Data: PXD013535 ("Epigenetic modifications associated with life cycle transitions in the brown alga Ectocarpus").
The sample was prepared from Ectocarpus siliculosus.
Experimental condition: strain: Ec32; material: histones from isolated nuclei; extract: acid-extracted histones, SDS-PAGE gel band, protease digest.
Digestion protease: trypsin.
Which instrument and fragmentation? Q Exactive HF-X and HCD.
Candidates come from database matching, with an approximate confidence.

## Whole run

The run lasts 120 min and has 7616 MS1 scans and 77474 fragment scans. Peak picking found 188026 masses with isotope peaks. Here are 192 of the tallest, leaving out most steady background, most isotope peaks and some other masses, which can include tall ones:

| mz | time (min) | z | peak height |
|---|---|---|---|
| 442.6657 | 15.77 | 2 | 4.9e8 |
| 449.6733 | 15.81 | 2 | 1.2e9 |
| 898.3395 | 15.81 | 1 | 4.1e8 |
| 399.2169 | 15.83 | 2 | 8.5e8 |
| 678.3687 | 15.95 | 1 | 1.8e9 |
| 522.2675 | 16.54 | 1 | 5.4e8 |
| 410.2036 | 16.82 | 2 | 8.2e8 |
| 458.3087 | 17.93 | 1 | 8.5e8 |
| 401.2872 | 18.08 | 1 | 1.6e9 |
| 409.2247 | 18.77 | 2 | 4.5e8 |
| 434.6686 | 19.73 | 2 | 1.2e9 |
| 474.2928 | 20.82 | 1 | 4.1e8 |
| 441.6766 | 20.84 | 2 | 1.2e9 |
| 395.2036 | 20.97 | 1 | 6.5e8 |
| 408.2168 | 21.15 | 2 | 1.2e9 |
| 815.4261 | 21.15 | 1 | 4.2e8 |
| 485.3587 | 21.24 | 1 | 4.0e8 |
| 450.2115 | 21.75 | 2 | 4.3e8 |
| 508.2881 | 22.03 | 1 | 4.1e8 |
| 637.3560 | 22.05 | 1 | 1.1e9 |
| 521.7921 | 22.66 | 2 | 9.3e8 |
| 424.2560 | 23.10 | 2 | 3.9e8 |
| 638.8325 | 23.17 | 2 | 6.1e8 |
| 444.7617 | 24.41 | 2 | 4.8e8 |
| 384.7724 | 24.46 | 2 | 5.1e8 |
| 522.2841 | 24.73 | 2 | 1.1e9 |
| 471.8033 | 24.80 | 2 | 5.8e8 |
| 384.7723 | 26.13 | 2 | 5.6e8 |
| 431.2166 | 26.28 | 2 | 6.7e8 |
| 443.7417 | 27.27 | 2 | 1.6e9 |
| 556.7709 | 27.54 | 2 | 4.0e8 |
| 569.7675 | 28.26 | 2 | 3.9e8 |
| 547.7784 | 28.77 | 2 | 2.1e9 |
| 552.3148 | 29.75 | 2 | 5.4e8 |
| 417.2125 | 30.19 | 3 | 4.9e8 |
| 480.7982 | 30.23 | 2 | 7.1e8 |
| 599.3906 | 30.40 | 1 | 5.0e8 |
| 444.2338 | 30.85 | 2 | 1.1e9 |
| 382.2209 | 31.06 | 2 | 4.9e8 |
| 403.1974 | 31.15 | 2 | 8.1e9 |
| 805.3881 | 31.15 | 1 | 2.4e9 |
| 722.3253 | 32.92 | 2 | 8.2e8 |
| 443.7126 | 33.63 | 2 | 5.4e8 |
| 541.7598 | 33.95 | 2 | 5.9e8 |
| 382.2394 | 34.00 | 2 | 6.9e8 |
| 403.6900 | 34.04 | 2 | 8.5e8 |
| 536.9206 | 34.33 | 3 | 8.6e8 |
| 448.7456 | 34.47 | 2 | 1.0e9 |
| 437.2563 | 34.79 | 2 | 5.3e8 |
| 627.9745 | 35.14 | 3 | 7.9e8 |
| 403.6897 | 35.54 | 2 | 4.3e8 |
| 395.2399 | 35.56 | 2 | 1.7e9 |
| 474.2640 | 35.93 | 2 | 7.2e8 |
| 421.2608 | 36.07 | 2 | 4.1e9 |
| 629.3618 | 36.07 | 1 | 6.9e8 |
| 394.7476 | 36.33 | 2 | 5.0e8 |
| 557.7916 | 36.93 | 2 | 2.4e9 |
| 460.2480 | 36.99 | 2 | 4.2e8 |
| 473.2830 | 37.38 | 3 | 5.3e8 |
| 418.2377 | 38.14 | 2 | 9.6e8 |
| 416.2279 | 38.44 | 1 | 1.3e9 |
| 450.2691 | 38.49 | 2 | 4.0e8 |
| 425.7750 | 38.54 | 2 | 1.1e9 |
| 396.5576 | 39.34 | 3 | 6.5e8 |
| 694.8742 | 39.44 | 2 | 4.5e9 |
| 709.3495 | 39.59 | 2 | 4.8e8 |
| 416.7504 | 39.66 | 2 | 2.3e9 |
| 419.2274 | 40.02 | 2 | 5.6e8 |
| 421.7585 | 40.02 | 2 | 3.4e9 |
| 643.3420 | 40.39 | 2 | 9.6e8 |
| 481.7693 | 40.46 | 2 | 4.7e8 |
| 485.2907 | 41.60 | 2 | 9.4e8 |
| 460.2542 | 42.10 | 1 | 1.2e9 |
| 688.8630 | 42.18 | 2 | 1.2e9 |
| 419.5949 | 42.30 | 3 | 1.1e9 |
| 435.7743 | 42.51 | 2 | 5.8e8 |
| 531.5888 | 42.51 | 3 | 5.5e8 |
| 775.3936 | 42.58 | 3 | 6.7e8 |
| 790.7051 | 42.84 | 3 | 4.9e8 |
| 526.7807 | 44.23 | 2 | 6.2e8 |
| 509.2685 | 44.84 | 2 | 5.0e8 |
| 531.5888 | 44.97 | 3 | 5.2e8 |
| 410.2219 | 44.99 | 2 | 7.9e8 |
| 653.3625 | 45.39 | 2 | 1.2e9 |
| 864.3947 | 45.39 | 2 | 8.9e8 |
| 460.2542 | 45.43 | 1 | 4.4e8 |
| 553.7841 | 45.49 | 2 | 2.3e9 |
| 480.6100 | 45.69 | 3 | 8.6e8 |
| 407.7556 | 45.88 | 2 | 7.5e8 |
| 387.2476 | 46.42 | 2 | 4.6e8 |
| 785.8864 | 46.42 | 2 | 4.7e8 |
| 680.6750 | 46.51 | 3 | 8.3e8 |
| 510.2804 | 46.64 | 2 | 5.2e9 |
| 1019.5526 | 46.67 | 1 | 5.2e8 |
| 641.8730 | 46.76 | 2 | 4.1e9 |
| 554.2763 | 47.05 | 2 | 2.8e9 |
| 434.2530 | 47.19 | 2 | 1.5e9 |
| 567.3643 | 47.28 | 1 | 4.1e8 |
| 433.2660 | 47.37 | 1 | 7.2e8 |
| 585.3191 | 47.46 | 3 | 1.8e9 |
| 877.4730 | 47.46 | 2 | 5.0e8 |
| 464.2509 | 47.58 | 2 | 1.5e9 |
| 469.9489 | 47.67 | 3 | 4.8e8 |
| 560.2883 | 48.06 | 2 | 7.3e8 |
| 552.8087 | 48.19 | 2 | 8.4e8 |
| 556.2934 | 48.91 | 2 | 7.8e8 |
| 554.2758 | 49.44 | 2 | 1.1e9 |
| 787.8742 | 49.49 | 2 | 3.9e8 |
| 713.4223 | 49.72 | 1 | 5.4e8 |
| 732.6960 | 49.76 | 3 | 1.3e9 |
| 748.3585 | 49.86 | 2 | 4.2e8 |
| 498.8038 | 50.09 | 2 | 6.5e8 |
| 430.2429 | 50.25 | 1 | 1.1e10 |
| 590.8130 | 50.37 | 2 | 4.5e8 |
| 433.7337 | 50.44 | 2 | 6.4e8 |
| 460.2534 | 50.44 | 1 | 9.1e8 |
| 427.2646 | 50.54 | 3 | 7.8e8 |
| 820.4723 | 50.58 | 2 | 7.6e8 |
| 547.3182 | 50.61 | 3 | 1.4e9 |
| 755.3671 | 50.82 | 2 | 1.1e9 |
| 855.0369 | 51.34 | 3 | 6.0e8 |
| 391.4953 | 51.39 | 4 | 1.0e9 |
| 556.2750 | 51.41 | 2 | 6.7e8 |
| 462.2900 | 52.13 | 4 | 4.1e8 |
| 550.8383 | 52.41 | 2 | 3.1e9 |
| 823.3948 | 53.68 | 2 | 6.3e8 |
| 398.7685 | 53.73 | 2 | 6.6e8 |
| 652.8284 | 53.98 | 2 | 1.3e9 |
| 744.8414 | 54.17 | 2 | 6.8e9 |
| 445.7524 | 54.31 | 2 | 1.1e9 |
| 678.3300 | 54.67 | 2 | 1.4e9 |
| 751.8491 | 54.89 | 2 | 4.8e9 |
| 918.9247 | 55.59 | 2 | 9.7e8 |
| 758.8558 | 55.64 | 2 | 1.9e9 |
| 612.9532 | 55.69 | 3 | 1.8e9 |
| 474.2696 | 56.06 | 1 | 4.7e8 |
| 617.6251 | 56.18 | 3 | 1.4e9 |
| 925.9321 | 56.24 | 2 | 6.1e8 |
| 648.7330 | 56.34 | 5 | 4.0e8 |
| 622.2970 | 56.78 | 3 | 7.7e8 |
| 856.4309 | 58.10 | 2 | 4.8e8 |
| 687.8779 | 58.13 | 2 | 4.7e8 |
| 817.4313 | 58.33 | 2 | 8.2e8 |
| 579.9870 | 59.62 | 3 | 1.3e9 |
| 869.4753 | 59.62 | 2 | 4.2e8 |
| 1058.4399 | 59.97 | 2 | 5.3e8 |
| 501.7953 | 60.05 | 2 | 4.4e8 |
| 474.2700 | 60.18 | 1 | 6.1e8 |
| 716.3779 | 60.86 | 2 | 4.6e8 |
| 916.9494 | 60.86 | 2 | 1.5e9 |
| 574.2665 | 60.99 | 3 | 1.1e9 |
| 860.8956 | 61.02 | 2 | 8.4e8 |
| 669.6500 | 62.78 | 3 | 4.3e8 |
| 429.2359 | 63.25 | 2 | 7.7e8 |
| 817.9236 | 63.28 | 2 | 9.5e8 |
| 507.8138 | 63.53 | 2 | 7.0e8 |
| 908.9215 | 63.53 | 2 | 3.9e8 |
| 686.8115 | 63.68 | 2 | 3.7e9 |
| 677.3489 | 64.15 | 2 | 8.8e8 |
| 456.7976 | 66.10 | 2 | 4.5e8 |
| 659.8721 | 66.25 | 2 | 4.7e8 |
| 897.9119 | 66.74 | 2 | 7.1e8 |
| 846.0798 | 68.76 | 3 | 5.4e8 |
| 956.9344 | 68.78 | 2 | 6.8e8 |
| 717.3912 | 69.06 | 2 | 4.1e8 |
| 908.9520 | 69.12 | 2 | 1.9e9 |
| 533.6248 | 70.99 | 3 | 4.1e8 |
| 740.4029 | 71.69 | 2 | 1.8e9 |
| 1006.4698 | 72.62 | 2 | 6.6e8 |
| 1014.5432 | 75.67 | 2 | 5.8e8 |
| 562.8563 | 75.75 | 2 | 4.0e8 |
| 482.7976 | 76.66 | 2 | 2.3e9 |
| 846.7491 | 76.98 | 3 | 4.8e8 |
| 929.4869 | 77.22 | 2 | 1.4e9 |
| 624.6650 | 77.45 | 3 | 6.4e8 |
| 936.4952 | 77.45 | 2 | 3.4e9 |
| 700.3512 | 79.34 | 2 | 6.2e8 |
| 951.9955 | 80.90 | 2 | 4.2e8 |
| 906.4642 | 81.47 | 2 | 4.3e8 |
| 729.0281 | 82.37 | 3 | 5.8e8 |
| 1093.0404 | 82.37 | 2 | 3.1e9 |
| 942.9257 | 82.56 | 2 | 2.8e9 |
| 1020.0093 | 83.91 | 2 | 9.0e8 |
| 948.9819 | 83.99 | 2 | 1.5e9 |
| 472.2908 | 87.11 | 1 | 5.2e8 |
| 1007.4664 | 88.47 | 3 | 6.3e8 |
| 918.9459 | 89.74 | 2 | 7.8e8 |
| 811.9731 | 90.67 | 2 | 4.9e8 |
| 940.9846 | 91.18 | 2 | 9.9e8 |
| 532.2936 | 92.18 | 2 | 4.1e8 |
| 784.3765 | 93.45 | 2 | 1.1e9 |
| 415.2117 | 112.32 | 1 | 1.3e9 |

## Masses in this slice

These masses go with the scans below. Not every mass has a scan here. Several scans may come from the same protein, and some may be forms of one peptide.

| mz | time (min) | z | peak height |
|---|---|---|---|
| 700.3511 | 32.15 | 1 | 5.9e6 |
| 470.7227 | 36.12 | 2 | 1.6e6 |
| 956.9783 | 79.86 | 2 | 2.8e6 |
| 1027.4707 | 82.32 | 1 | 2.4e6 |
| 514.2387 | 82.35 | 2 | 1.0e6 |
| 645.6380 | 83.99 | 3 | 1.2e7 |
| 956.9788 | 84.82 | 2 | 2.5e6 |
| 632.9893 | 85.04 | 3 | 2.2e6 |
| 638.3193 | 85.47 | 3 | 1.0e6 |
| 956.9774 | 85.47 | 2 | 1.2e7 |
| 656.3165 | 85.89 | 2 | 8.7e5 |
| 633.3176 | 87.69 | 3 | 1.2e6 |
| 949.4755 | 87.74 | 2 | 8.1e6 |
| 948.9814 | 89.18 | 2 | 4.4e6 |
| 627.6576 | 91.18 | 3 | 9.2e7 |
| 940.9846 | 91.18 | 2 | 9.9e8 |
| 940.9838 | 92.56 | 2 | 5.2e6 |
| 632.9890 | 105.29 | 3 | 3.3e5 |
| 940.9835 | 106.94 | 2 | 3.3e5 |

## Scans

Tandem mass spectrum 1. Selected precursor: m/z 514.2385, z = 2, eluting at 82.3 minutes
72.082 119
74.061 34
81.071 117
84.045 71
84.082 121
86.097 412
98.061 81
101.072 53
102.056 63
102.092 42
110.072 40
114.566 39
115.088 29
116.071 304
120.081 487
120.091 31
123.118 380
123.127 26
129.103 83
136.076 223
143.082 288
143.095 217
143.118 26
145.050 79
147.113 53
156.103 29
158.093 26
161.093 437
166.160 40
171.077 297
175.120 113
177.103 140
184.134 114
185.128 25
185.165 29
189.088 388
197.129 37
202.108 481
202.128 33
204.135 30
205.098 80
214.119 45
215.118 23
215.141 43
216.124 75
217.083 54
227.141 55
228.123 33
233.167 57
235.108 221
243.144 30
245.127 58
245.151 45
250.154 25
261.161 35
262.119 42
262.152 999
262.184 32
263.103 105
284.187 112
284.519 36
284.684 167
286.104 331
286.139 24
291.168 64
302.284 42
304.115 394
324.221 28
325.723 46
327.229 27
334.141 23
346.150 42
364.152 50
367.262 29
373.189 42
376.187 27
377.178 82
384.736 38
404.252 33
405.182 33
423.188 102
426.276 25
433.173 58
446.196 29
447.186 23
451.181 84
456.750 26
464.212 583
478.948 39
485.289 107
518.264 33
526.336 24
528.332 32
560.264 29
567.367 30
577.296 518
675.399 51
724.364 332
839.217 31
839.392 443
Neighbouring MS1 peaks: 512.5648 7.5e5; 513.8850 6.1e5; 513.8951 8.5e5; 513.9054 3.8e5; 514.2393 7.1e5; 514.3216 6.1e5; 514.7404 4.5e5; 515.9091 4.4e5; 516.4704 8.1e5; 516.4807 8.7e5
Peptide matches:
1. STDFISDSR, probability 0.99
From: Glyceraldehyde-3-phosphate dehydrogenase (GAP, D7FSU9)
Explained peaks:
| m/z | ion |
|---|---|
| 262.152 | y2+ |
| 464.212 | y4+ |
| 577.296 | y5+ |
| 120.081 | imm F |
| 839.392 | y7+ |
| 161.093 | a2+ |
| 86.097 | imm L/I |
| 304.115 | b3+ |
| 189.088 | b2+ |
| 724.364 | y6+ |
| 286.104 | b3-H2O+ |
| 171.077 | b2-H2O+ |
| 235.108 | int DF-CO |
| 175.120 | y1+ |
| 263.103 | int DF |
| 423.188 | a4+ |
| 451.181 | b4+ |
| 377.178 | y3+ |
| 245.127 | y2-NH3+ |
| 433.173 | b4-H2O+ |
| 233.167 | int FI-CO |
| 217.083 | int TD |
| 364.152 | int TDF |
| 261.161 | int FI |
| 74.061 | imm T |
| 560.264 | y5-NH3+ |
| 446.196 | y4-H2O+ |
| 376.187 | int DFI |
| 158.093 | y1-NH3+ |
| 447.186 | y4-NH3+ |

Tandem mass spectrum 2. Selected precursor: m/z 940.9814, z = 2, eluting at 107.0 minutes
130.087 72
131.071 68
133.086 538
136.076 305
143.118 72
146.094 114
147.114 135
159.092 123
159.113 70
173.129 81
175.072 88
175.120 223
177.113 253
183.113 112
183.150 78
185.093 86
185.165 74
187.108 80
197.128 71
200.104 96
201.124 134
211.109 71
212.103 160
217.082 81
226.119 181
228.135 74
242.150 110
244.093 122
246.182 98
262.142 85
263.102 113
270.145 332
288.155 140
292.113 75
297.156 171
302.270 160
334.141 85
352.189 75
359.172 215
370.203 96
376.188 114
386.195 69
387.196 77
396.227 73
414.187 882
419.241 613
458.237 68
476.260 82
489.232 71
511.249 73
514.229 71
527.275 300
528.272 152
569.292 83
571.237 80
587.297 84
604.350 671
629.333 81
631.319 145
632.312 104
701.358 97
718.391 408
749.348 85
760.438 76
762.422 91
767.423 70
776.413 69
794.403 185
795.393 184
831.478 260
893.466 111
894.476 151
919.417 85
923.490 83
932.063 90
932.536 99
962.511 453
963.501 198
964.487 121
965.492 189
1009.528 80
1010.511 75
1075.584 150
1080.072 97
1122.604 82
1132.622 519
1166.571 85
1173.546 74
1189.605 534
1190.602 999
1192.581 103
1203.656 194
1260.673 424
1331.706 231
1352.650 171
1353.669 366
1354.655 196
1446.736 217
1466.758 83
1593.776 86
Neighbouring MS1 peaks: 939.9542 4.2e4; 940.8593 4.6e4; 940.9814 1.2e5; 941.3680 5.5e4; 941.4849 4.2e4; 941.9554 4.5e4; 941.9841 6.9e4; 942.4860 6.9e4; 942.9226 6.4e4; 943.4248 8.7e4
Peptide matches:
1. SSIFDAGAGIMLNPNFVK, probability 0.99
From: Glyceraldehyde-3-phosphate dehydrogenase (GAP, D7FSU9)
Explained peaks:
| m/z | ion |
|---|---|
| 604.350 | y5+ |
| 1132.622 | y10+ |
| 962.511 | y8+ |
| 1260.673 | y12+ |
| 718.391 | y6+ |
| 270.145 | b3-H2O+ |
| 831.478 | y7+ |
| 1331.706 | y13+ |
| 1446.736 | y14+ |
| 359.172 | int PNF |
| 1203.656 | y11+ |
| 1075.584 | y9+ |
| 288.155 | b3+ |
| 147.114 | y1+ |
| 244.093 | int DAG |
| 376.188 | int IFD |
| 242.150 | int AGI |
| 246.182 | y2+ |
| 701.358 | y6-NH3+ |
| 200.104 | int AGA |
| 175.072 | b2+ |
| 334.141 | int FDA |
| 749.348 | b8+ |
| 130.087 | y1-NH3+ |
| 458.237 | int PNFV |

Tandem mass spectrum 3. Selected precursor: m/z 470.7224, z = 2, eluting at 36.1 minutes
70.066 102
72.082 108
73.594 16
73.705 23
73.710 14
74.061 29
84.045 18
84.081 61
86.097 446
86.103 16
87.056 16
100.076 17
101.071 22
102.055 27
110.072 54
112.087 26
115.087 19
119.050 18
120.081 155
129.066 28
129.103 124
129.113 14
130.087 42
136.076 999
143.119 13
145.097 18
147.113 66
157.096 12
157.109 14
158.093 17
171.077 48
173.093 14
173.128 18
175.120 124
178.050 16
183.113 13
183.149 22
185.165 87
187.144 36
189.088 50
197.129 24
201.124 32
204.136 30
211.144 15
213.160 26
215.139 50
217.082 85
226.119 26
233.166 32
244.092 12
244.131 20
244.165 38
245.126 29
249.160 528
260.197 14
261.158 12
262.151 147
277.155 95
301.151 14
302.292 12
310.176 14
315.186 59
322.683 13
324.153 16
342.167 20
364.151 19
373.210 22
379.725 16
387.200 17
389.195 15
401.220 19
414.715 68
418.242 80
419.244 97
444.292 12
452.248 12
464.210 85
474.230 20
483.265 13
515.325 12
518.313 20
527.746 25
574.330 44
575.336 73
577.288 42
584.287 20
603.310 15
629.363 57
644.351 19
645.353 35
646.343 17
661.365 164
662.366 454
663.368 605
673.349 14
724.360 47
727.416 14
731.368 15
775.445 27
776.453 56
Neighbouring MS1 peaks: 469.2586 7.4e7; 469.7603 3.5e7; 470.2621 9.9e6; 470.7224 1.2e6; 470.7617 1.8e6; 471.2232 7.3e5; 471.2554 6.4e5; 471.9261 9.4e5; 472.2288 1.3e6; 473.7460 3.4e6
Peptide matches:
1. TDFISDSR, probability 0.45
From: Glyceraldehyde-3-phosphate dehydrogenase (GAP, D7FSU9), if the peptide is right
Explained peaks:
| m/z | ion |
|---|---|
| 86.097 | imm L/I |
| 120.081 | imm F |
| 262.151 | y2+ |
| 175.120 | y1+ |
| 464.210 | y4+ |
| 217.082 | b2+ |
| 189.088 | a2+ |
| 724.360 | y6+ |
| 74.061 | a1+ |
| 245.126 | y2-NH3+ |
| 112.087 | imm R-NH3 |
| 364.151 | b3+ |
| 158.093 | y1-NH3+ |
| 129.113 | imm R |
| 157.109 | y1-H2O+ |

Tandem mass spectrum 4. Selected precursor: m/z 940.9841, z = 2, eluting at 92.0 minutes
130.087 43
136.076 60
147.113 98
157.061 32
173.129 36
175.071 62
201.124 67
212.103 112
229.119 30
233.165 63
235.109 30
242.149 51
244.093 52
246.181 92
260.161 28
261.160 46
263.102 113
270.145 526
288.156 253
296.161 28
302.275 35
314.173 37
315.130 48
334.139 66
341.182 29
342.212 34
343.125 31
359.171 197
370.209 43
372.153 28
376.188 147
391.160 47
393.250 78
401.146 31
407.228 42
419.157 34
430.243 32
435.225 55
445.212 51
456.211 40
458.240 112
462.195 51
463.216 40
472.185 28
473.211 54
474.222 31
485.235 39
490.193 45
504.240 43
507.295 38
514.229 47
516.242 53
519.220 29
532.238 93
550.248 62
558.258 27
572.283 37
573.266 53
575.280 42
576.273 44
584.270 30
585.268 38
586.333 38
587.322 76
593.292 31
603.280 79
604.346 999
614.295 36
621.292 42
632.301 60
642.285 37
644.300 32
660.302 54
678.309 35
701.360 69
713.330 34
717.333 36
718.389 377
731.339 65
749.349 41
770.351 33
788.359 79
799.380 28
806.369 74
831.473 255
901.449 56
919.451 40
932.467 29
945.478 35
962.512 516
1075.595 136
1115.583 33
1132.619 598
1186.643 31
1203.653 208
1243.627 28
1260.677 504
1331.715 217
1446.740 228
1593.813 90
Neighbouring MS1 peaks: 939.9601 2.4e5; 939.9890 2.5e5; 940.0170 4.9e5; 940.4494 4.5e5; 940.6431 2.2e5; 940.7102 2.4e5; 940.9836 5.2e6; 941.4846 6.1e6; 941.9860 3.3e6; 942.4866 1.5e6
Same precursor as scan 2, but 15 min earlier. Shared peaks include that scan's y7+, y8+, y9+, y10+, y11+, y12+, y13+ and y14+.
Peptide matches:
1. SSIFDAGAGIMLNPNFVK, probability 0.99
From: Glyceraldehyde-3-phosphate dehydrogenase (GAP, D7FSU9)
Explained peaks:
| m/z | ion |
|---|---|
| 604.346 | y5+ |
| 1132.619 | y10+ |
| 270.145 | b3-H2O+ |
| 962.512 | y8+ |
| 1260.677 | y12+ |
| 718.389 | y6+ |
| 831.473 | y7+ |
| 288.156 | b3+ |
| 1446.740 | y14+ |
| 1331.715 | y13+ |
| 1203.653 | y11+ |
| 359.171 | int PNF |
| 376.188 | int IFD |
| 1075.595 | y9+ |
| 263.102 | int FD |
| 458.240 | int PNFV |
| 212.103 | int NP |
| 147.113 | y1+ |
| 532.238 | b5-H2O+ |
| 246.181 | y2+ |
| 1593.813 | y15+ |
| 788.359 | b9-H2O+ |
| 603.280 | b6-H2O+ |
| 393.250 | y3+ |
| 587.322 | y5-NH3+ |
| 806.369 | b9+ |
| 701.360 | y6-NH3+ |
| 201.124 | int SI |
| 334.139 | int FDA |
| 731.339 | b8-H2O+ |
| 233.165 | int IF-CO |
| 175.071 | b2+ |
| 550.248 | b5+ |
| 901.449 | b10-H2O+ |
| 435.225 | b4+ |
| 660.302 | b7-H2O+ |
| 473.211 | int NPNF |
| 244.093 | int DAG |
| 242.149 | int AGI |
| 315.130 | int DAGA |
| 391.160 | int FDAG |
| 261.160 | int IF |
| 130.087 | y1-NH3+ |
| 407.228 | a4+ |
| 621.292 | b6+ |
| 749.349 | b8+ |
| 463.216 | int SIFD |
| 919.451 | b10+ |
| 507.295 | y4+ |
| 173.129 | int SI-CO |
| 678.309 | b7+ |
| 1115.583 | y10-NH3+ |
| 157.061 | b2-H2O+ |
| 593.292 | a6+ |
| 235.109 | int FD-CO |
| 932.467 | prec-NH3++ |
| 260.161 | a3+ |

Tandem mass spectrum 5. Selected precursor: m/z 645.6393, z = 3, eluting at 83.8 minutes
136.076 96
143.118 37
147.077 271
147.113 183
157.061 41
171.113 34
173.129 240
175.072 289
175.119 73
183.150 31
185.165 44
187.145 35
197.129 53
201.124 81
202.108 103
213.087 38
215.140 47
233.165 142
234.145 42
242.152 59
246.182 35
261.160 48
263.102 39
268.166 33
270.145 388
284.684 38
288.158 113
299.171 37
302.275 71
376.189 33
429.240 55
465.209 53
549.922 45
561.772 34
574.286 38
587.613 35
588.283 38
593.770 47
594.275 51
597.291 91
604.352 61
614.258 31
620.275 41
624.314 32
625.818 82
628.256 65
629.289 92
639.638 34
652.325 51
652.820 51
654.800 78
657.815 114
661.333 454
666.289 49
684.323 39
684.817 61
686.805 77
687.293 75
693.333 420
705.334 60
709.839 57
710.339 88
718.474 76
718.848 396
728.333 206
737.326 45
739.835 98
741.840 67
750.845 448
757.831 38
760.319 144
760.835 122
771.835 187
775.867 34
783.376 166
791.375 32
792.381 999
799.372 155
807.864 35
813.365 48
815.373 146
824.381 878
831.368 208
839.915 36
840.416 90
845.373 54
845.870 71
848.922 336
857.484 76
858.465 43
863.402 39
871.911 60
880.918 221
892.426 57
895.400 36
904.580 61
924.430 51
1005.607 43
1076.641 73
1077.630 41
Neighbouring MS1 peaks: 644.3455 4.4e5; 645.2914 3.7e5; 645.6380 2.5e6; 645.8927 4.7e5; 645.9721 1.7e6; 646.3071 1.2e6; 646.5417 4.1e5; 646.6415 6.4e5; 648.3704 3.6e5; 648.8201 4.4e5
Peptide matches: none found

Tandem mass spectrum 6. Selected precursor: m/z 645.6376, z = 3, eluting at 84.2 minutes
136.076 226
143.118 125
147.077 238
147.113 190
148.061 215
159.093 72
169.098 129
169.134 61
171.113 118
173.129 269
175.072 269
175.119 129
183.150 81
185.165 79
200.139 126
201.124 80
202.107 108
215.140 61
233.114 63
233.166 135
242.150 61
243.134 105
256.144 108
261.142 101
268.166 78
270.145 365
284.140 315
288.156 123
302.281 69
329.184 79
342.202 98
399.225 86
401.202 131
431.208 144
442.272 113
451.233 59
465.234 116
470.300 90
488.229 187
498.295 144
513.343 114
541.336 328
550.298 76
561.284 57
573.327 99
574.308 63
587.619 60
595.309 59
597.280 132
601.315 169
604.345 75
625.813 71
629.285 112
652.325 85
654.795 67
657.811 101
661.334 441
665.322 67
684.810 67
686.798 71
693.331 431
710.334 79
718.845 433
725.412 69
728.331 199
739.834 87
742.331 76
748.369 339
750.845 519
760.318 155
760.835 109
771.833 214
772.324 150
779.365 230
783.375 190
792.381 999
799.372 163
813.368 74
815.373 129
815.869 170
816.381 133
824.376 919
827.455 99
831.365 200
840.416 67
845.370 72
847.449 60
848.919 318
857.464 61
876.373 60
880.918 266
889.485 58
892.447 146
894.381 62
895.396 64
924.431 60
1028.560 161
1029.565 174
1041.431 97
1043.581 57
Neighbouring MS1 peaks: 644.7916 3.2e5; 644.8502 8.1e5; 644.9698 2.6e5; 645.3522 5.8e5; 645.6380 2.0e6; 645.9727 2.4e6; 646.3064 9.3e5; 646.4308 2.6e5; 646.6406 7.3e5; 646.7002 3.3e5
Peptide matches: no confident match

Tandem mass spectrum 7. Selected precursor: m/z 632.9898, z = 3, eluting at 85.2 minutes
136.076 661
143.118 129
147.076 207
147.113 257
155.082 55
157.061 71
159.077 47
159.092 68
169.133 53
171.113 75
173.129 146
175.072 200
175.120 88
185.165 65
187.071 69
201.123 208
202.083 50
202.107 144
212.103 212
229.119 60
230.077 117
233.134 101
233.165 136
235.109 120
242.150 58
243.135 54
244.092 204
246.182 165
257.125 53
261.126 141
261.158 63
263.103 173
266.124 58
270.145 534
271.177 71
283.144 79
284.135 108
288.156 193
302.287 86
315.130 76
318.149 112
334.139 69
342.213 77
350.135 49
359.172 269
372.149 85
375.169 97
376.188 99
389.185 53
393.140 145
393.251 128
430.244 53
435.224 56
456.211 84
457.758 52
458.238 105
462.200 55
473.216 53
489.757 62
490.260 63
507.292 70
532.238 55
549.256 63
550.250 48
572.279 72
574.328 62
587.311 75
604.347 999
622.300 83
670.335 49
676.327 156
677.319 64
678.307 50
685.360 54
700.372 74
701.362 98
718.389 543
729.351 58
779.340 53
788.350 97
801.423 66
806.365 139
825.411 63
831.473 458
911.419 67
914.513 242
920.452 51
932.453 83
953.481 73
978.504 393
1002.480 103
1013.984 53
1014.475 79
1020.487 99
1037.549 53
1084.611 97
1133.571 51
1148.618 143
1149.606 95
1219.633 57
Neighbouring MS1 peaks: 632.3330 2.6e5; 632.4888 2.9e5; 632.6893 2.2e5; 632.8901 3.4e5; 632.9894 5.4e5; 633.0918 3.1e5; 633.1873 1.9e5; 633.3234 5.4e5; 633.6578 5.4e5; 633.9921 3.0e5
Compared with scan 4, the neutral mass is about 15.99 Da heavier. Shared peaks include scan 4's b9+, y1+, y2+, y3+, y4+, y5+, y6+ and y7+. Moved by the same mass: that scan's y8+ to 978.504, y10+ to 1148.618.
Peptide matches:
1. SSIFDAGAGIM(ox)LNPNFVK, probability 0.99
From: Glyceraldehyde-3-phosphate dehydrogenase (GAP, D7FSU9)
Explained peaks:
| m/z | ion |
|---|---|
| 604.347 | y5+ |
| 718.389 | y6+ |
| 270.145 | b3-H2O+ |
| 831.473 | y7+ |
| 978.504 | y8+ |
| 359.172 | int PNF |
| 147.113 | y1+ |
| 914.513 | y8-CH4SO+ |
| 212.103 | int NP |
| 201.123 | int SI |
| 147.076 | a2+ |
| 244.092 | int DAG |
| 175.072 | b2+ |
| 288.156 | b3+ |
| 263.103 | int FD |
| 246.182 | y2+ |
| 173.129 | int SI-CO |
| 1148.618 | y10+ |
| 261.126 | int IM(ox) |
| 806.365 | b9+ |
| 233.165 | int IF-CO |
| 143.118 | int GI-CO |
| 393.251 | y3+ |
| 235.109 | int FD-CO |
| 318.149 | int GIM(ox) |
| 458.238 | int PNFV |
| 233.134 | int IM(ox)-CO |
| 376.188 | int IFD |
| 701.362 | y6-NH3+ |
| 788.350 | b9-H2O+ |
| 1084.611 | y10-CH4SO+ |
| 375.169 | int M(ox)LN |
| 315.130 | int DAGA |
| 171.113 | int GI |
| 157.061 | b2-H2O+ |
| 507.292 | y4+ |
| 334.139 | int FDA |
| 187.071 | int DA |
| 490.260 | y4-NH3+ |
| 261.158 | int IF |
| 489.757 | y8++ |
| 242.150 | int AGI |
| 435.224 | b4+ |
| 532.238 | b5-H2O+ |
| 257.125 | int AGAG |
| 473.216 | int NPNF |
| 389.185 | int AGIM(ox) |
| 457.758 | y8-CH4SO++ |
| 678.307 | b7+ |
| 550.250 | b5+ |
| 159.077 | int DA-CO |

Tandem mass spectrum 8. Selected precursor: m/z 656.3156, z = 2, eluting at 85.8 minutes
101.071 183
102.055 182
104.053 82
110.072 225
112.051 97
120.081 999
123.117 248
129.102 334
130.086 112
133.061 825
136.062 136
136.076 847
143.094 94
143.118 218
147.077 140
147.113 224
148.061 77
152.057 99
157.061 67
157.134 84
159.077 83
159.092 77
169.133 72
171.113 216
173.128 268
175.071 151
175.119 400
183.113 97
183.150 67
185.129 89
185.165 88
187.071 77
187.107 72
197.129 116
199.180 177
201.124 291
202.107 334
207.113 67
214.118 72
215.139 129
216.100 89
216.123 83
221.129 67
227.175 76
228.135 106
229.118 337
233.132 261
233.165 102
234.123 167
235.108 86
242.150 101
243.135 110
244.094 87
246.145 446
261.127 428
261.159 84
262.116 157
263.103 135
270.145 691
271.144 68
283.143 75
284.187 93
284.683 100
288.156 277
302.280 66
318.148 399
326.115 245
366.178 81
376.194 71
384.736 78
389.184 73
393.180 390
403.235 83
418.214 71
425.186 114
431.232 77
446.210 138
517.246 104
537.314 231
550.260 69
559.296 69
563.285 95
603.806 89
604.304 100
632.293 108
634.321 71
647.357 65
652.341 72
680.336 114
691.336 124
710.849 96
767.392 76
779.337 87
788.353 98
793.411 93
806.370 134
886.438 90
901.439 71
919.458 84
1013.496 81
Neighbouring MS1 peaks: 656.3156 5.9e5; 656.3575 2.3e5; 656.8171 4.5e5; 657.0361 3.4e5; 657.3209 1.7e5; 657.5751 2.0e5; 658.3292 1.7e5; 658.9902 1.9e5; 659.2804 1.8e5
Against scan 7, this peptide measures about 585.33 Da lighter. Shared peaks include scan 7's b2+, b3+ and b9+. Shifted by that mass: scan 7's y6+ to 133.061 (y1+ here), y7+ to 246.145 (y2+ here), y8+ to 393.180 (y3+ here), y10+ to 563.285 (y5+ here).
Peptide matches:
1. SSIFDAGAGIM(ox)LN, probability 0.99
From: Glyceraldehyde-3-phosphate dehydrogenase (GAP, D7FSU9)
Explained peaks:
| m/z | ion |
|---|---|
| 120.081 | imm F |
| 133.061 | y1+ |
| 270.145 | b3-H2O+ |
| 246.145 | y2+ |
| 318.148 | int GIM(ox) |
| 393.180 | y3+ |
| 229.118 | y2-NH3+ |
| 288.156 | b3+ |
| 175.071 | b2+ |
| 147.077 | a2+ |
| 806.370 | b9+ |
| 691.336 | y7+ |
| 228.135 | y2-H2O+ |
| 242.150 | int AGI |
| 788.353 | b9-H2O+ |
| 563.285 | y5+ |
| 244.094 | int DAG |
| 919.458 | b10+ |
| 104.053 | imm M |
| 431.232 | int GIM(ox)L |
| 389.184 | int AGIM(ox) |
| 901.439 | b10-H2O+ |
| 634.321 | y6+ |
| 157.061 | b2-H2O+ |

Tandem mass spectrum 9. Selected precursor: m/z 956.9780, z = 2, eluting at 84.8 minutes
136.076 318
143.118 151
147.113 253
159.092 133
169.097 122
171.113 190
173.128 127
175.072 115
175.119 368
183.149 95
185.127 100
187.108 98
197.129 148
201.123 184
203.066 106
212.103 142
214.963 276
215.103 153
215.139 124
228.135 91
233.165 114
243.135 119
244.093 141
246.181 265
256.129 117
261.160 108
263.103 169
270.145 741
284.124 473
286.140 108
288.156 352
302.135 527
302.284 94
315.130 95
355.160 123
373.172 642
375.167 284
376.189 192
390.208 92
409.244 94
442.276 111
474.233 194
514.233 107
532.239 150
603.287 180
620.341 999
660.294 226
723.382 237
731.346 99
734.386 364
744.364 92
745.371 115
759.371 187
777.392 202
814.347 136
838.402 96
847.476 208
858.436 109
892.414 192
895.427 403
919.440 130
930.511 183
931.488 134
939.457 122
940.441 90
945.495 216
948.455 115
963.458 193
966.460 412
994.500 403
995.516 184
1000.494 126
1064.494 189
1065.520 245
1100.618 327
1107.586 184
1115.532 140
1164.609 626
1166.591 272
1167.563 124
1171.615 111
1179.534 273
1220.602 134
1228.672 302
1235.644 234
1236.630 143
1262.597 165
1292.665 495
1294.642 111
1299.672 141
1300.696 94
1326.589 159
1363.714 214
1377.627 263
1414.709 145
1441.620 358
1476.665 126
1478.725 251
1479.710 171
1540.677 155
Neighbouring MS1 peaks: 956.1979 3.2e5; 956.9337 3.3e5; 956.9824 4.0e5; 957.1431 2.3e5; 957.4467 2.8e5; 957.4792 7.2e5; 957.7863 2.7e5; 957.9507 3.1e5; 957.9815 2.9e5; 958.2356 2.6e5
Relative to scan 7, this peptide measures about 15.99 Da heavier. Recurring here: that scan's b2+, b3+, y1+ and y2+. Shifted by that mass: that scan's y5+ to 620.341, y6+ to 734.386, y7+ to 847.476, y8+ to 994.500, y10+ to 1164.609.
Peptide matches:
1. SSIFDAGAGIM(ox)LNP(ox)NFVK, probability 0.50
From: Glyceraldehyde-3-phosphate dehydrogenase (GAP, D7FSU9), if the peptide is right
Explained peaks:
| m/z | ion |
|---|---|
| 620.341 | y5+ |
| 270.145 | b3-H2O+ |
| 1164.609 | y10+ |
| 1292.665 | y12+ |
| 994.500 | y8+ |
| 734.386 | y6+ |
| 288.156 | b3+ |
| 1228.672 | y12-CH4SO+ |
| 375.167 | int M(ox)LN |
| 246.181 | y2+ |
| 147.113 | y1+ |
| 1478.725 | y14+ |
| 1235.644 | y11+ |
| 660.294 | b7-H2O+ |
| 1363.714 | y13+ |
| 847.476 | y7+ |
| 474.233 | int P(ox)NFV |
| 376.189 | int IFD |
| 1107.586 | y9+ |
| 930.511 | y8-CH4SO+ |
| 532.239 | b5-H2O+ |
| 244.093 | int DAG |
| 948.455 | prec-NH3++ |
| 175.072 | b2+ |
| 315.130 | int DAGA |

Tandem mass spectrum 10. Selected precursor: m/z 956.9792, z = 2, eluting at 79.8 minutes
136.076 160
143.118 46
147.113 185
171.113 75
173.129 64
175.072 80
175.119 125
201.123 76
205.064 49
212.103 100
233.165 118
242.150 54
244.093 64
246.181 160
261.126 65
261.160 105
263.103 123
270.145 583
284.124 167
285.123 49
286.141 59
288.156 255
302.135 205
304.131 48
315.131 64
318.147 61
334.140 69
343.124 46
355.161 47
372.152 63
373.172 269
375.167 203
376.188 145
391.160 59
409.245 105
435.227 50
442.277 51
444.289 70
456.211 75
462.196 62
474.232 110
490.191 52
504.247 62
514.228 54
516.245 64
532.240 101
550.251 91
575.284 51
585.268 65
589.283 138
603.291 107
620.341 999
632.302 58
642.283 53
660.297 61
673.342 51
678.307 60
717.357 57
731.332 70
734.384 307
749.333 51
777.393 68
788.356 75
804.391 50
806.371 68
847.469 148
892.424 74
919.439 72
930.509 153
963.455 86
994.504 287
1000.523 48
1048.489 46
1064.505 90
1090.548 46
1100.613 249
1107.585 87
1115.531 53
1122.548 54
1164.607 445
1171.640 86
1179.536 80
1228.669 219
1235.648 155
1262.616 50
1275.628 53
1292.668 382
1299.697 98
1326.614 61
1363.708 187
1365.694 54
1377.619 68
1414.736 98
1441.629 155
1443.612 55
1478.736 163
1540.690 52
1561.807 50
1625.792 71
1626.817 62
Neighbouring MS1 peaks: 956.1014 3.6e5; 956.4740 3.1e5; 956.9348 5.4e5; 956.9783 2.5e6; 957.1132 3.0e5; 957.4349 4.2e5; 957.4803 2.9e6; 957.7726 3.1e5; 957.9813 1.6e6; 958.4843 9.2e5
Compared with scan 7, this peptide measures about 16.00 Da heavier. Recurring here: scan 7's b2+, b3+, b4+, b5+, b7+, b9+, y1+ and y2+. Moved by the same mass: scan 7's y5+ to 620.341, y6+ to 734.384, y7+ to 847.469, y8+ to 994.504, y10+ to 1164.607.
Peptide matches:
1. SSIFDAGAGIM(ox)LNP(ox)NFVK, probability 0.55
From: Glyceraldehyde-3-phosphate dehydrogenase (GAP, D7FSU9), if the peptide is right
Explained peaks:
| m/z | ion |
|---|---|
| 620.341 | y5+ |
| 270.145 | b3-H2O+ |
| 1164.607 | y10+ |
| 1292.668 | y12+ |
| 734.384 | y6+ |
| 994.504 | y8+ |
| 288.156 | b3+ |
| 1100.613 | y10-CH4SO+ |
| 1228.669 | y12-CH4SO+ |
| 375.167 | int M(ox)LN |
| 1363.708 | y13+ |
| 147.113 | y1+ |
| 1478.736 | y14+ |
| 246.181 | y2+ |
| 1235.648 | y11+ |
| 930.509 | y8-CH4SO+ |
| 847.469 | y7+ |
| 376.188 | int IFD |
| 263.103 | int FD |
| 233.165 | int IF-CO |
| 474.232 | int P(ox)NFV |
| 261.160 | int IF |
| 532.240 | b5-H2O+ |
| 1414.736 | y14-CH4SO+ |
| 550.251 | b5+ |
| 1107.585 | y9+ |
| 175.072 | b2+ |
| 201.123 | int SI |
| 171.113 | int GI |
| 788.356 | b9-H2O+ |
| 1625.792 | y15+ |
| 731.332 | b8-H2O+ |
| 334.140 | int FDA |
| 806.371 | b9+ |
| 261.126 | int IM(ox) |
| 244.093 | int DAG |
| 173.129 | int SI-CO |
| 315.131 | int DAGA |
| 318.147 | int GIM(ox) |
| 660.297 | b7-H2O+ |
| 678.307 | b7+ |
| 391.160 | int FDAG |
| 717.357 | y6-NH3+ |
| 242.150 | int AGI |
| 1561.807 | y15-CH4SO+ |
| 804.391 | y15-H2O++ |
| 435.227 | b4+ |
| 143.118 | int GI-CO |

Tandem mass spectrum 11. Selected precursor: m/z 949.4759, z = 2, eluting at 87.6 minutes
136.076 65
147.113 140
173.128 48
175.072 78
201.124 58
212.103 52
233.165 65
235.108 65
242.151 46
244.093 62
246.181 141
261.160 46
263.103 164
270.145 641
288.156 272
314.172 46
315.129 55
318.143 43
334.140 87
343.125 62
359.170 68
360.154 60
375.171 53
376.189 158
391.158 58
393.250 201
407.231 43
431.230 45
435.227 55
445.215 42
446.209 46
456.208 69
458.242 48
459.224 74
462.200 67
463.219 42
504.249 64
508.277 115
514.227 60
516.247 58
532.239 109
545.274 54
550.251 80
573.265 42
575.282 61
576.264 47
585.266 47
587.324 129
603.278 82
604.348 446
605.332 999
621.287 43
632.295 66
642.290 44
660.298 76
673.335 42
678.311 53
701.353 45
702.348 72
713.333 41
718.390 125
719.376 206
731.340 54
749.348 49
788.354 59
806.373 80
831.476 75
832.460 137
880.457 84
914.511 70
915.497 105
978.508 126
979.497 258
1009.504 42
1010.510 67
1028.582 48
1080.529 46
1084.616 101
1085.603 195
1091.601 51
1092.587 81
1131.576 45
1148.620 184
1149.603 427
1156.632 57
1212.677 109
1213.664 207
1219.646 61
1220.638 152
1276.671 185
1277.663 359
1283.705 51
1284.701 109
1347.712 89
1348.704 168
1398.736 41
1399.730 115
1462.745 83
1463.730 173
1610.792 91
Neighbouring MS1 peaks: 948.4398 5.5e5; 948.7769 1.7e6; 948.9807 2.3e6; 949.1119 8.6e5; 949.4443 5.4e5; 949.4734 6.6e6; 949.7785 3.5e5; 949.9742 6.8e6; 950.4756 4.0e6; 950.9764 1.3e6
Compared with scan 7, this peptide measures about 0.99 Da heavier. Recurring here: scan 7's b3+, b4+, b5+, b7+, b9+, y1+, y2+ and y3+. Moved by the same mass: scan 7's y4+ to 508.277, y5+ to 605.332, y6+ to 719.376, y7+ to 832.460, y8+ to 979.497.
Peptide matches:
1. SSIFDAGAGIM(ox)LNPN(deam)FVK, probability 0.95
2. SSIFDAGAGIM(ox)LN(deam)PNFVK, probability 0.05
From: Glyceraldehyde-3-phosphate dehydrogenase (GAP, D7FSU9)
Explained peaks, taking the likeliest candidate:
| m/z | ion |
|---|---|
| 605.332 | y5+ |
| 270.145 | b3-H2O+ |
| 1149.603 | y10+ |
| 1277.663 | y12+ |
| 288.156 | b3+ |
| 979.497 | y8+ |
| 1213.664 | y12-CH4SO+ |
| 719.376 | y6+ |
| 393.250 | y3+ |
| 1085.603 | y10-CH4SO+ |
| 1463.730 | y14+ |
| 1348.704 | y13+ |
| 263.103 | int FD |
| 376.189 | int IFD |
| 1220.638 | y11+ |
| 246.181 | y2+ |
| 147.113 | y1+ |
| 832.460 | y7+ |
| 508.277 | y4+ |
| 1399.730 | y14-CH4SO+ |
| 1284.701 | y13-CH4SO+ |
| 532.239 | b5-H2O+ |
| 915.497 | y8-CH4SO+ |
| 1610.792 | y15+ |
| 334.140 | int FDA |
| 603.278 | b6-H2O+ |
| 1092.587 | y9+ |
| 550.251 | b5+ |
| 806.373 | b9+ |
| 175.072 | b2+ |
| 660.298 | b7-H2O+ |
| 459.224 | int PN(deam)FV |
| 702.348 | y6-NH3+ |
| 235.108 | int FD-CO |
| 233.165 | int IF-CO |
| 244.093 | int DAG |
| 360.154 | int PN(deam)F |
| 788.354 | b9-H2O+ |
| 201.124 | int SI |
| 1156.632 | y11-CH4SO+ |
| 315.129 | int DAGA |
| 435.227 | b4+ |
| 731.340 | b8-H2O+ |
| 375.171 | int M(ox)LN |
| 678.311 | b7+ |
| 212.103 | int NP |
| 749.348 | b8+ |
| 1028.582 | y9-CH4SO+ |
| 173.128 | int SI-CO |
| 242.151 | int AGI |
| 261.160 | int IF |
| 431.230 | int GIM(ox)L |
| 407.231 | a4+ |
| 621.287 | b6+ |
| 463.219 | int SIFD |

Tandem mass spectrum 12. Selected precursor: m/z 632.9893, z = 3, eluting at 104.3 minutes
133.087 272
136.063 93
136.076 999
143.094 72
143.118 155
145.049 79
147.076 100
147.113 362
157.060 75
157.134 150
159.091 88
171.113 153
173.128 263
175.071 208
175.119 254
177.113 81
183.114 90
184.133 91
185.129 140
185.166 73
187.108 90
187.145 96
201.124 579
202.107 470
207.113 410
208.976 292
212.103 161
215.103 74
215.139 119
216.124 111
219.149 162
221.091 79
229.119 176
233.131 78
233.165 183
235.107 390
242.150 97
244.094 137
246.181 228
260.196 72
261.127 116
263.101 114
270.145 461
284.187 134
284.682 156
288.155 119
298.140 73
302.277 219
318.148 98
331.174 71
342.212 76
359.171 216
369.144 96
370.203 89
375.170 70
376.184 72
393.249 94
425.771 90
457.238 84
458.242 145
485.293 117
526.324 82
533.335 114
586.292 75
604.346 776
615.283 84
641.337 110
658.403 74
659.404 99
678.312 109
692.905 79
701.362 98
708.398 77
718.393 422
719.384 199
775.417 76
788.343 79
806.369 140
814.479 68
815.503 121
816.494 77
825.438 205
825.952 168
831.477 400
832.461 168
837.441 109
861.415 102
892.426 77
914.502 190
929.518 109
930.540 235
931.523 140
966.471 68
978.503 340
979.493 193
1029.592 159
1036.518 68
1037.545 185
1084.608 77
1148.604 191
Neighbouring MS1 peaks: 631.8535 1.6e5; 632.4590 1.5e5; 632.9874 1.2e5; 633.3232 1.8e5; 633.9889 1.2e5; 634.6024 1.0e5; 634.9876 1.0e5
The same precursor as scan 7, but 19 min later. Recurring here: that scan's y1+, y2+, y3+, y5+, y6+, y7+, y8+ and y10+.
Peptide matches:
1. SSIFDAGAGIM(ox)LNPNFVK, probability 0.99
From: Glyceraldehyde-3-phosphate dehydrogenase (GAP, D7FSU9)
Explained peaks:
| m/z | ion |
|---|---|
| 604.346 | y5+ |
| 270.145 | b3-H2O+ |
| 718.393 | y6+ |
| 831.477 | y7+ |
| 147.113 | y1+ |
| 978.503 | y8+ |
| 246.181 | y2+ |
| 359.171 | int PNF |
| 175.071 | b2+ |
| 1148.604 | y10+ |
| 458.242 | int PNFV |
| 806.369 | b9+ |
| 244.094 | int DAG |
| 288.155 | b3+ |
| 678.312 | b7+ |
| 147.076 | a2+ |
| 701.362 | y6-NH3+ |
| 318.148 | int GIM(ox) |
| 242.150 | int AGI |
| 393.249 | y3+ |
| 1084.608 | y10-CH4SO+ |
| 157.060 | b2-H2O+ |
| 376.184 | int IFD |
| 375.170 | int M(ox)LN |

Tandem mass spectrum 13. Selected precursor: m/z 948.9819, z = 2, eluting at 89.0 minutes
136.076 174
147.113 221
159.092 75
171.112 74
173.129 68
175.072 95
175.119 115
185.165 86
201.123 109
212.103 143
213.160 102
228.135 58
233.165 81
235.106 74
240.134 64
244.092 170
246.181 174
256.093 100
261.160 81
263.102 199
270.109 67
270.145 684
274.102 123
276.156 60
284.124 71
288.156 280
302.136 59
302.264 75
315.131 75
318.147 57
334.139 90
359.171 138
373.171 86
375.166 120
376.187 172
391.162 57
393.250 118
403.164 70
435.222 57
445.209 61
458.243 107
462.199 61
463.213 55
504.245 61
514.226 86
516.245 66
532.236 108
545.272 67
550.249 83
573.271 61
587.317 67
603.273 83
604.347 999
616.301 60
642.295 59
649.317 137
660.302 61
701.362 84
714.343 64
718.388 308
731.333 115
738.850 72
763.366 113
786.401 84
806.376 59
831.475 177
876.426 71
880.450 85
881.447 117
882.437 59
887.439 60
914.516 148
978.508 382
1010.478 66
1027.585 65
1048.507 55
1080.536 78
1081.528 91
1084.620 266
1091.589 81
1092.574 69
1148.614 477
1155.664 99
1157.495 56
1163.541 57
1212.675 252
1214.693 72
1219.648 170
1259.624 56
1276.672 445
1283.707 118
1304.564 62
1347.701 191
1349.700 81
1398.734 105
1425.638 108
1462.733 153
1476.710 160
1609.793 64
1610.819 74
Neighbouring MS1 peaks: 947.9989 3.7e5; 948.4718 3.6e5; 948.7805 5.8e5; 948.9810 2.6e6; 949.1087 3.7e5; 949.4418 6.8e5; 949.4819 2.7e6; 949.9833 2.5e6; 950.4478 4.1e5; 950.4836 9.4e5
The same neutral mass as scan 7, in a different charge state, but 4 min later. Recurring here: scan 7's y1+, y2+, y3+, y5+, y6+, y7+, y8+ and y10+.
Peptide matches:
1. SSIFDAGAGIM(ox)LNPNFVK, probability 0.99
From: Glyceraldehyde-3-phosphate dehydrogenase (GAP, D7FSU9)
Explained peaks:
| m/z | ion |
|---|---|
| 604.347 | y5+ |
| 270.145 | b3-H2O+ |
| 1148.614 | y10+ |
| 1276.672 | y12+ |
| 978.508 | y8+ |
| 718.388 | y6+ |
| 288.156 | b3+ |
| 1084.620 | y10-CH4SO+ |
| 1212.675 | y12-CH4SO+ |
| 147.113 | y1+ |
| 263.102 | int FD |
| 1347.701 | y13+ |
| 831.475 | y7+ |
| 246.181 | y2+ |
| 376.187 | int IFD |
| 1219.648 | y11+ |
| 244.092 | int DAG |
| 1462.733 | y14+ |
| 914.516 | y8-CH4SO+ |
| 212.103 | int NP |
| 359.171 | int PNF |
| 1283.707 | y13-CH4SO+ |
| 393.250 | y3+ |
| 731.333 | b8-H2O+ |
| 201.123 | int SI |
| 532.236 | b5-H2O+ |
| 458.243 | int PNFV |
| 1398.734 | y14-CH4SO+ |
| 175.072 | b2+ |
| 334.139 | int FDA |
| 701.362 | y6-NH3+ |
| 603.273 | b6-H2O+ |
| 550.249 | b5+ |
| 1091.589 | y9+ |
| 261.160 | int IF |
| 233.165 | int IF-CO |
| 315.131 | int DAGA |
| 171.112 | int GI |
| 235.106 | int FD-CO |
| 173.129 | int SI-CO |
| 587.317 | y5-NH3+ |
| 1609.793 | y15+ |
| 660.302 | b7-H2O+ |
| 806.376 | b9+ |
| 228.135 | int LN |
| 391.162 | int FDAG |
| 435.222 | b4+ |
| 318.147 | int GIM(ox) |

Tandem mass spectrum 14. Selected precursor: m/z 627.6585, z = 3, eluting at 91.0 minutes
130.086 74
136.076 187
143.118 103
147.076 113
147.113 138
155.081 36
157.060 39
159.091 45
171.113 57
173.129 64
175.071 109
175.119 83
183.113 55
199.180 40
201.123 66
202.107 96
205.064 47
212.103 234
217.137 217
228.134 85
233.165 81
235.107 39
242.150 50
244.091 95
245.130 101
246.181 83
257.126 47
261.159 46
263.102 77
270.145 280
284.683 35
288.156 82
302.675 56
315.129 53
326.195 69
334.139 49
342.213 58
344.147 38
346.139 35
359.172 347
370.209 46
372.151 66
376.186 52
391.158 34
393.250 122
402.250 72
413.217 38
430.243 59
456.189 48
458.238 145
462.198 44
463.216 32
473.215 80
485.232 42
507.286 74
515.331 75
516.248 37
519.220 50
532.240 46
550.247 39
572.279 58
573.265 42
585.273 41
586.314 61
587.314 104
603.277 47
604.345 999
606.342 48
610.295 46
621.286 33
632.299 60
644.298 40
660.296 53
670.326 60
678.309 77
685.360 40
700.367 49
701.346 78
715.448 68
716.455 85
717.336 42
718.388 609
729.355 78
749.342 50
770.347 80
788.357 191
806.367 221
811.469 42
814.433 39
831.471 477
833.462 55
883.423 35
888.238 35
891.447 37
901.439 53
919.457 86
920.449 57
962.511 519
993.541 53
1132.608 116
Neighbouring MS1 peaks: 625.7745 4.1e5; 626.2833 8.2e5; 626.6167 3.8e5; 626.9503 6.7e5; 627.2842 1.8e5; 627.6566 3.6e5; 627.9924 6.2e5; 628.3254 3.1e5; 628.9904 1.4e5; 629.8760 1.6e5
Same neutral mass as scan 4, in a different charge state. Shared peaks include that scan's y2+, y3+, y4+, y5+, y6+, y7+, y8+ and y10+.
Peptide matches:
1. SSIFDAGAGIMLNPNFVK, probability 0.99
From: Glyceraldehyde-3-phosphate dehydrogenase (GAP, D7FSU9)
Explained peaks:
| m/z | ion |
|---|---|
| 604.345 | y5+ |
| 718.388 | y6+ |
| 962.511 | y8+ |
| 831.471 | y7+ |
| 359.172 | int MLN |
| 270.145 | b3-H2O+ |
| 212.103 | int NP |
| 806.367 | b9+ |
| 217.137 | int IM-CO |
| 788.357 | b9-H2O+ |
| 458.238 | int PNFV |
| 147.113 | y1+ |
| 393.250 | y3+ |
| 1132.608 | y10+ |
| 147.076 | a2+ |
| 175.071 | b2+ |
| 587.314 | y5-NH3+ |
| 143.118 | int GI-CO |
| 245.130 | int IM |
| 244.091 | int DAG |
| 919.457 | b10+ |
| 228.134 | int LN |
| 246.181 | y2+ |
| 288.156 | b3+ |
| 233.165 | int IF-CO |
| 473.215 | int NPNF |
| 263.102 | int FD |
| 678.309 | b7+ |
| 130.086 | y1-NH3+ |
| 507.286 | y4+ |
| 201.123 | int SI |
| 173.129 | int SI-CO |
| 171.113 | int GI |
| 302.675 | y5++ |
| 183.113 | int SI-H2O |
| 315.129 | int DAGA |
| 660.296 | b7-H2O+ |
| 901.439 | b10-H2O+ |
| 376.186 | int IFD |
| 749.342 | b8+ |
| 242.150 | int AGI |
| 334.139 | int FDA |
| 257.126 | int AGAG |
| 603.277 | b6-H2O+ |
| 261.159 | int IF |
| 532.240 | b5-H2O+ |
| 157.060 | b2-H2O+ |
| 550.247 | b5+ |
| 235.107 | int FD-CO |
| 391.158 | int FDAG |
| 621.286 | b6+ |
| 463.216 | int SIFD |

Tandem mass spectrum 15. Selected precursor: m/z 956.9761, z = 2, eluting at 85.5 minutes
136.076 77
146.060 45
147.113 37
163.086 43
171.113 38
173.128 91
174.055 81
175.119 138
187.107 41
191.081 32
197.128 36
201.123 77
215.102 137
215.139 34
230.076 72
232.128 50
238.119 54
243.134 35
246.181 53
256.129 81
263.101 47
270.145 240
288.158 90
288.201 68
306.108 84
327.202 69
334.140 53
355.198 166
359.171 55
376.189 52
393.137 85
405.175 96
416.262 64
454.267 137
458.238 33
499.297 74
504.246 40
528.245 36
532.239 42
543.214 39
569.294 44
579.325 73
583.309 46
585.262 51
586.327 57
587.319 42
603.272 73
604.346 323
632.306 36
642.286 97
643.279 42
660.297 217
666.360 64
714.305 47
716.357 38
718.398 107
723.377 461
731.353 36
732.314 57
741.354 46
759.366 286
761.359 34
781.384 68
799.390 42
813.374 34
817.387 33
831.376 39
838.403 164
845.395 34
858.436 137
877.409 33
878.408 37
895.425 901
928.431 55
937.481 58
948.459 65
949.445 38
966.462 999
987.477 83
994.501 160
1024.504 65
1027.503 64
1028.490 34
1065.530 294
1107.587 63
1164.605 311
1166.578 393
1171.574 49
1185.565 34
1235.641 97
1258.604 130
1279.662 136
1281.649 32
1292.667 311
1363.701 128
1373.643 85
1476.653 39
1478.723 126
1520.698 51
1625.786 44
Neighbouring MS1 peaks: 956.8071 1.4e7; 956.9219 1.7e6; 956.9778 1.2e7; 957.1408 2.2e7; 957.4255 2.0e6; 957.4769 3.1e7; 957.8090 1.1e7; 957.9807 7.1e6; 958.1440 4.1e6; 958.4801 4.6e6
Compared with scan 14, this peptide measures about 31.98 Da heavier. Shared peaks include scan 14's b3+, y1+, y2+, y5+ and y6+. Moved by the same mass: that scan's y8+ to 994.501, y10+ to 1164.605.
Peptide matches:
1. SSIFDAGAGIM(diox)LNPNFVK, probability 0.90
From: Glyceraldehyde-3-phosphate dehydrogenase (GAP, D7FSU9)
Explained peaks:
| m/z | ion |
|---|---|
| 604.346 | y5+ |
| 1164.605 | y10+ |
| 1292.667 | y12+ |
| 270.145 | b3-H2O+ |
| 660.297 | b7-H2O+ |
| 994.501 | y8+ |
| 1363.701 | y13+ |
| 1478.723 | y14+ |
| 718.398 | y6+ |
| 1235.641 | y11+ |
| 288.158 | b3+ |
| 603.272 | b6-H2O+ |
| 948.459 | prec-NH3++ |
| 1107.587 | y9+ |
| 359.171 | int PNF |
| 334.140 | int FDA |
| 246.181 | y2+ |
| 376.189 | int IFD |
| 1520.698 | b15+ |
| 1625.786 | y15+ |
| 587.319 | y5-NH3+ |
| 532.239 | b5-H2O+ |
| 504.246 | int IM(diox)LN |
| 147.113 | y1+ |
| 731.353 | y14-NH3++ |
| 458.238 | int PNFV |

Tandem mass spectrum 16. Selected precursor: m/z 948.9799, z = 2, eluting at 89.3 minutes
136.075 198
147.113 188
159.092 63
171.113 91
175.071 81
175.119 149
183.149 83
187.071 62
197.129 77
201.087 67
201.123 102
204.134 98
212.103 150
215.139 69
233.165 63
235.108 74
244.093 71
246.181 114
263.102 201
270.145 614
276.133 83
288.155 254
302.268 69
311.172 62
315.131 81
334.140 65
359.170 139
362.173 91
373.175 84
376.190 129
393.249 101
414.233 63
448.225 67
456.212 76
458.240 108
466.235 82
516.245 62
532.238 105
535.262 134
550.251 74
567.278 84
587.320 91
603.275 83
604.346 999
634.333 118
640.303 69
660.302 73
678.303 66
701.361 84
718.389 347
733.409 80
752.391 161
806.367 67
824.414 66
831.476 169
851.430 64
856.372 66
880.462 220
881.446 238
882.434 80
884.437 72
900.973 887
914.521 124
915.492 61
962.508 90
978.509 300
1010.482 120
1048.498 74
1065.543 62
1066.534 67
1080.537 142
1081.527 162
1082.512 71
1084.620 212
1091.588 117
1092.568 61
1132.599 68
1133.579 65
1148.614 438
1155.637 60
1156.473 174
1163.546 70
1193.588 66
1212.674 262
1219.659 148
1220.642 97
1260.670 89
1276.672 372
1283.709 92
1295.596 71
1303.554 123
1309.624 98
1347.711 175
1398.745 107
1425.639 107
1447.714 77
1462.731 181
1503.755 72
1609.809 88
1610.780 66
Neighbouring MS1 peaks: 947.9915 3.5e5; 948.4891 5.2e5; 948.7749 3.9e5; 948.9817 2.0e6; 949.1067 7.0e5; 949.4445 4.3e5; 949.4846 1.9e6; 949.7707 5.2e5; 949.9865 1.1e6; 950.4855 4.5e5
Same neutral mass as scan 12, at another charge, but 15 min earlier. The peaks in common include scan 12's y1+, y2+, y3+, y5+, y6+, y7+, y8+ and y10+.
Peptide matches:
1. SSIFDAGAGIM(ox)LNPNFVK, probability 0.99
From: Glyceraldehyde-3-phosphate dehydrogenase (GAP, D7FSU9)
Explained peaks:
| m/z | ion |
|---|---|
| 604.346 | y5+ |
| 270.145 | b3-H2O+ |
| 1148.614 | y10+ |
| 1276.672 | y12+ |
| 718.389 | y6+ |
| 978.509 | y8+ |
| 1212.674 | y12-CH4SO+ |
| 288.155 | b3+ |
| 1084.620 | y10-CH4SO+ |
| 147.113 | y1+ |
| 1462.731 | y14+ |
| 1347.711 | y13+ |
| 831.476 | y7+ |
| 1219.659 | y11+ |
| 359.170 | int PNF |
| 376.190 | int IFD |
| 1091.588 | y9+ |
| 246.181 | y2+ |
| 458.240 | int PNFV |
| 1398.745 | y14-CH4SO+ |
| 532.238 | b5-H2O+ |
| 393.249 | y3+ |
| 1283.709 | y13-CH4SO+ |
| 587.320 | y5-NH3+ |
| 1609.809 | y15+ |
| 701.361 | y6-NH3+ |
| 603.275 | b6-H2O+ |
| 175.071 | b2+ |
| 315.131 | int DAGA |
| 550.251 | b5+ |
| 660.302 | b7-H2O+ |
| 244.093 | int DAG |
| 806.367 | b9+ |
| 678.303 | b7+ |
| 334.140 | int FDA |

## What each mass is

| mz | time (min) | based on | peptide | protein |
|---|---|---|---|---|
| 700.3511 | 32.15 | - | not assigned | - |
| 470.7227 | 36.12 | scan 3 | TDFISDSR (only a guess) | GAP, if the peptide is right |
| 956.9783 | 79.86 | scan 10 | SSIFDAGAGIM(ox)LNP(ox)NFVK (uncertain) | GAP, if the peptide is right |
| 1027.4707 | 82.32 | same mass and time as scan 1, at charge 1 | STDFISDSR | GAP |
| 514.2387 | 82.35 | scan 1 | STDFISDSR | GAP |
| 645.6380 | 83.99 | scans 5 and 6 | not assigned | - |
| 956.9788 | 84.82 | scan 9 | SSIFDAGAGIM(ox)LNP(ox)NFVK (uncertain) | GAP, if the peptide is right |
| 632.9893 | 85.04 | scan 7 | SSIFDAGAGIM(ox)LNPNFVK | GAP |
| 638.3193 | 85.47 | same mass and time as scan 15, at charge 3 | SSIFDAGAGIM(diox)LNPNFVK | GAP |
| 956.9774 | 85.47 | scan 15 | SSIFDAGAGIM(diox)LNPNFVK | GAP |
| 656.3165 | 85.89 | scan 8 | SSIFDAGAGIM(ox)LN | GAP |
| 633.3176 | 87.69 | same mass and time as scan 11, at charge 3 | SSIFDAGAGIM(ox)LNPN(deam)FVK (site uncertain) | GAP |
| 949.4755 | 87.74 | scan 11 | SSIFDAGAGIM(ox)LNPN(deam)FVK (site uncertain) | GAP |
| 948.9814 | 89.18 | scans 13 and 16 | SSIFDAGAGIM(ox)LNPNFVK | GAP |
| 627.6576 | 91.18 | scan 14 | SSIFDAGAGIMLNPNFVK | GAP |
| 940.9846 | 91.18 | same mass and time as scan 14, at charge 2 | SSIFDAGAGIMLNPNFVK | GAP |
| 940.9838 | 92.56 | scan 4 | SSIFDAGAGIMLNPNFVK | GAP |
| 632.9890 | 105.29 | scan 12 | SSIFDAGAGIM(ox)LNPNFVK | GAP |
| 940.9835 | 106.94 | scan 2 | SSIFDAGAGIMLNPNFVK | GAP |

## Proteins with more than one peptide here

- Scans 1, 2, 4, 7, 8, 11, 12, 13, 14, 15 and 16: 3 peptides of Glyceraldehyde-3-phosphate dehydrogenase (GAP, D7FSU9). These scans cover residues 326-352 of its 385 residues. Scans 3, 9 and 10 may belong here too.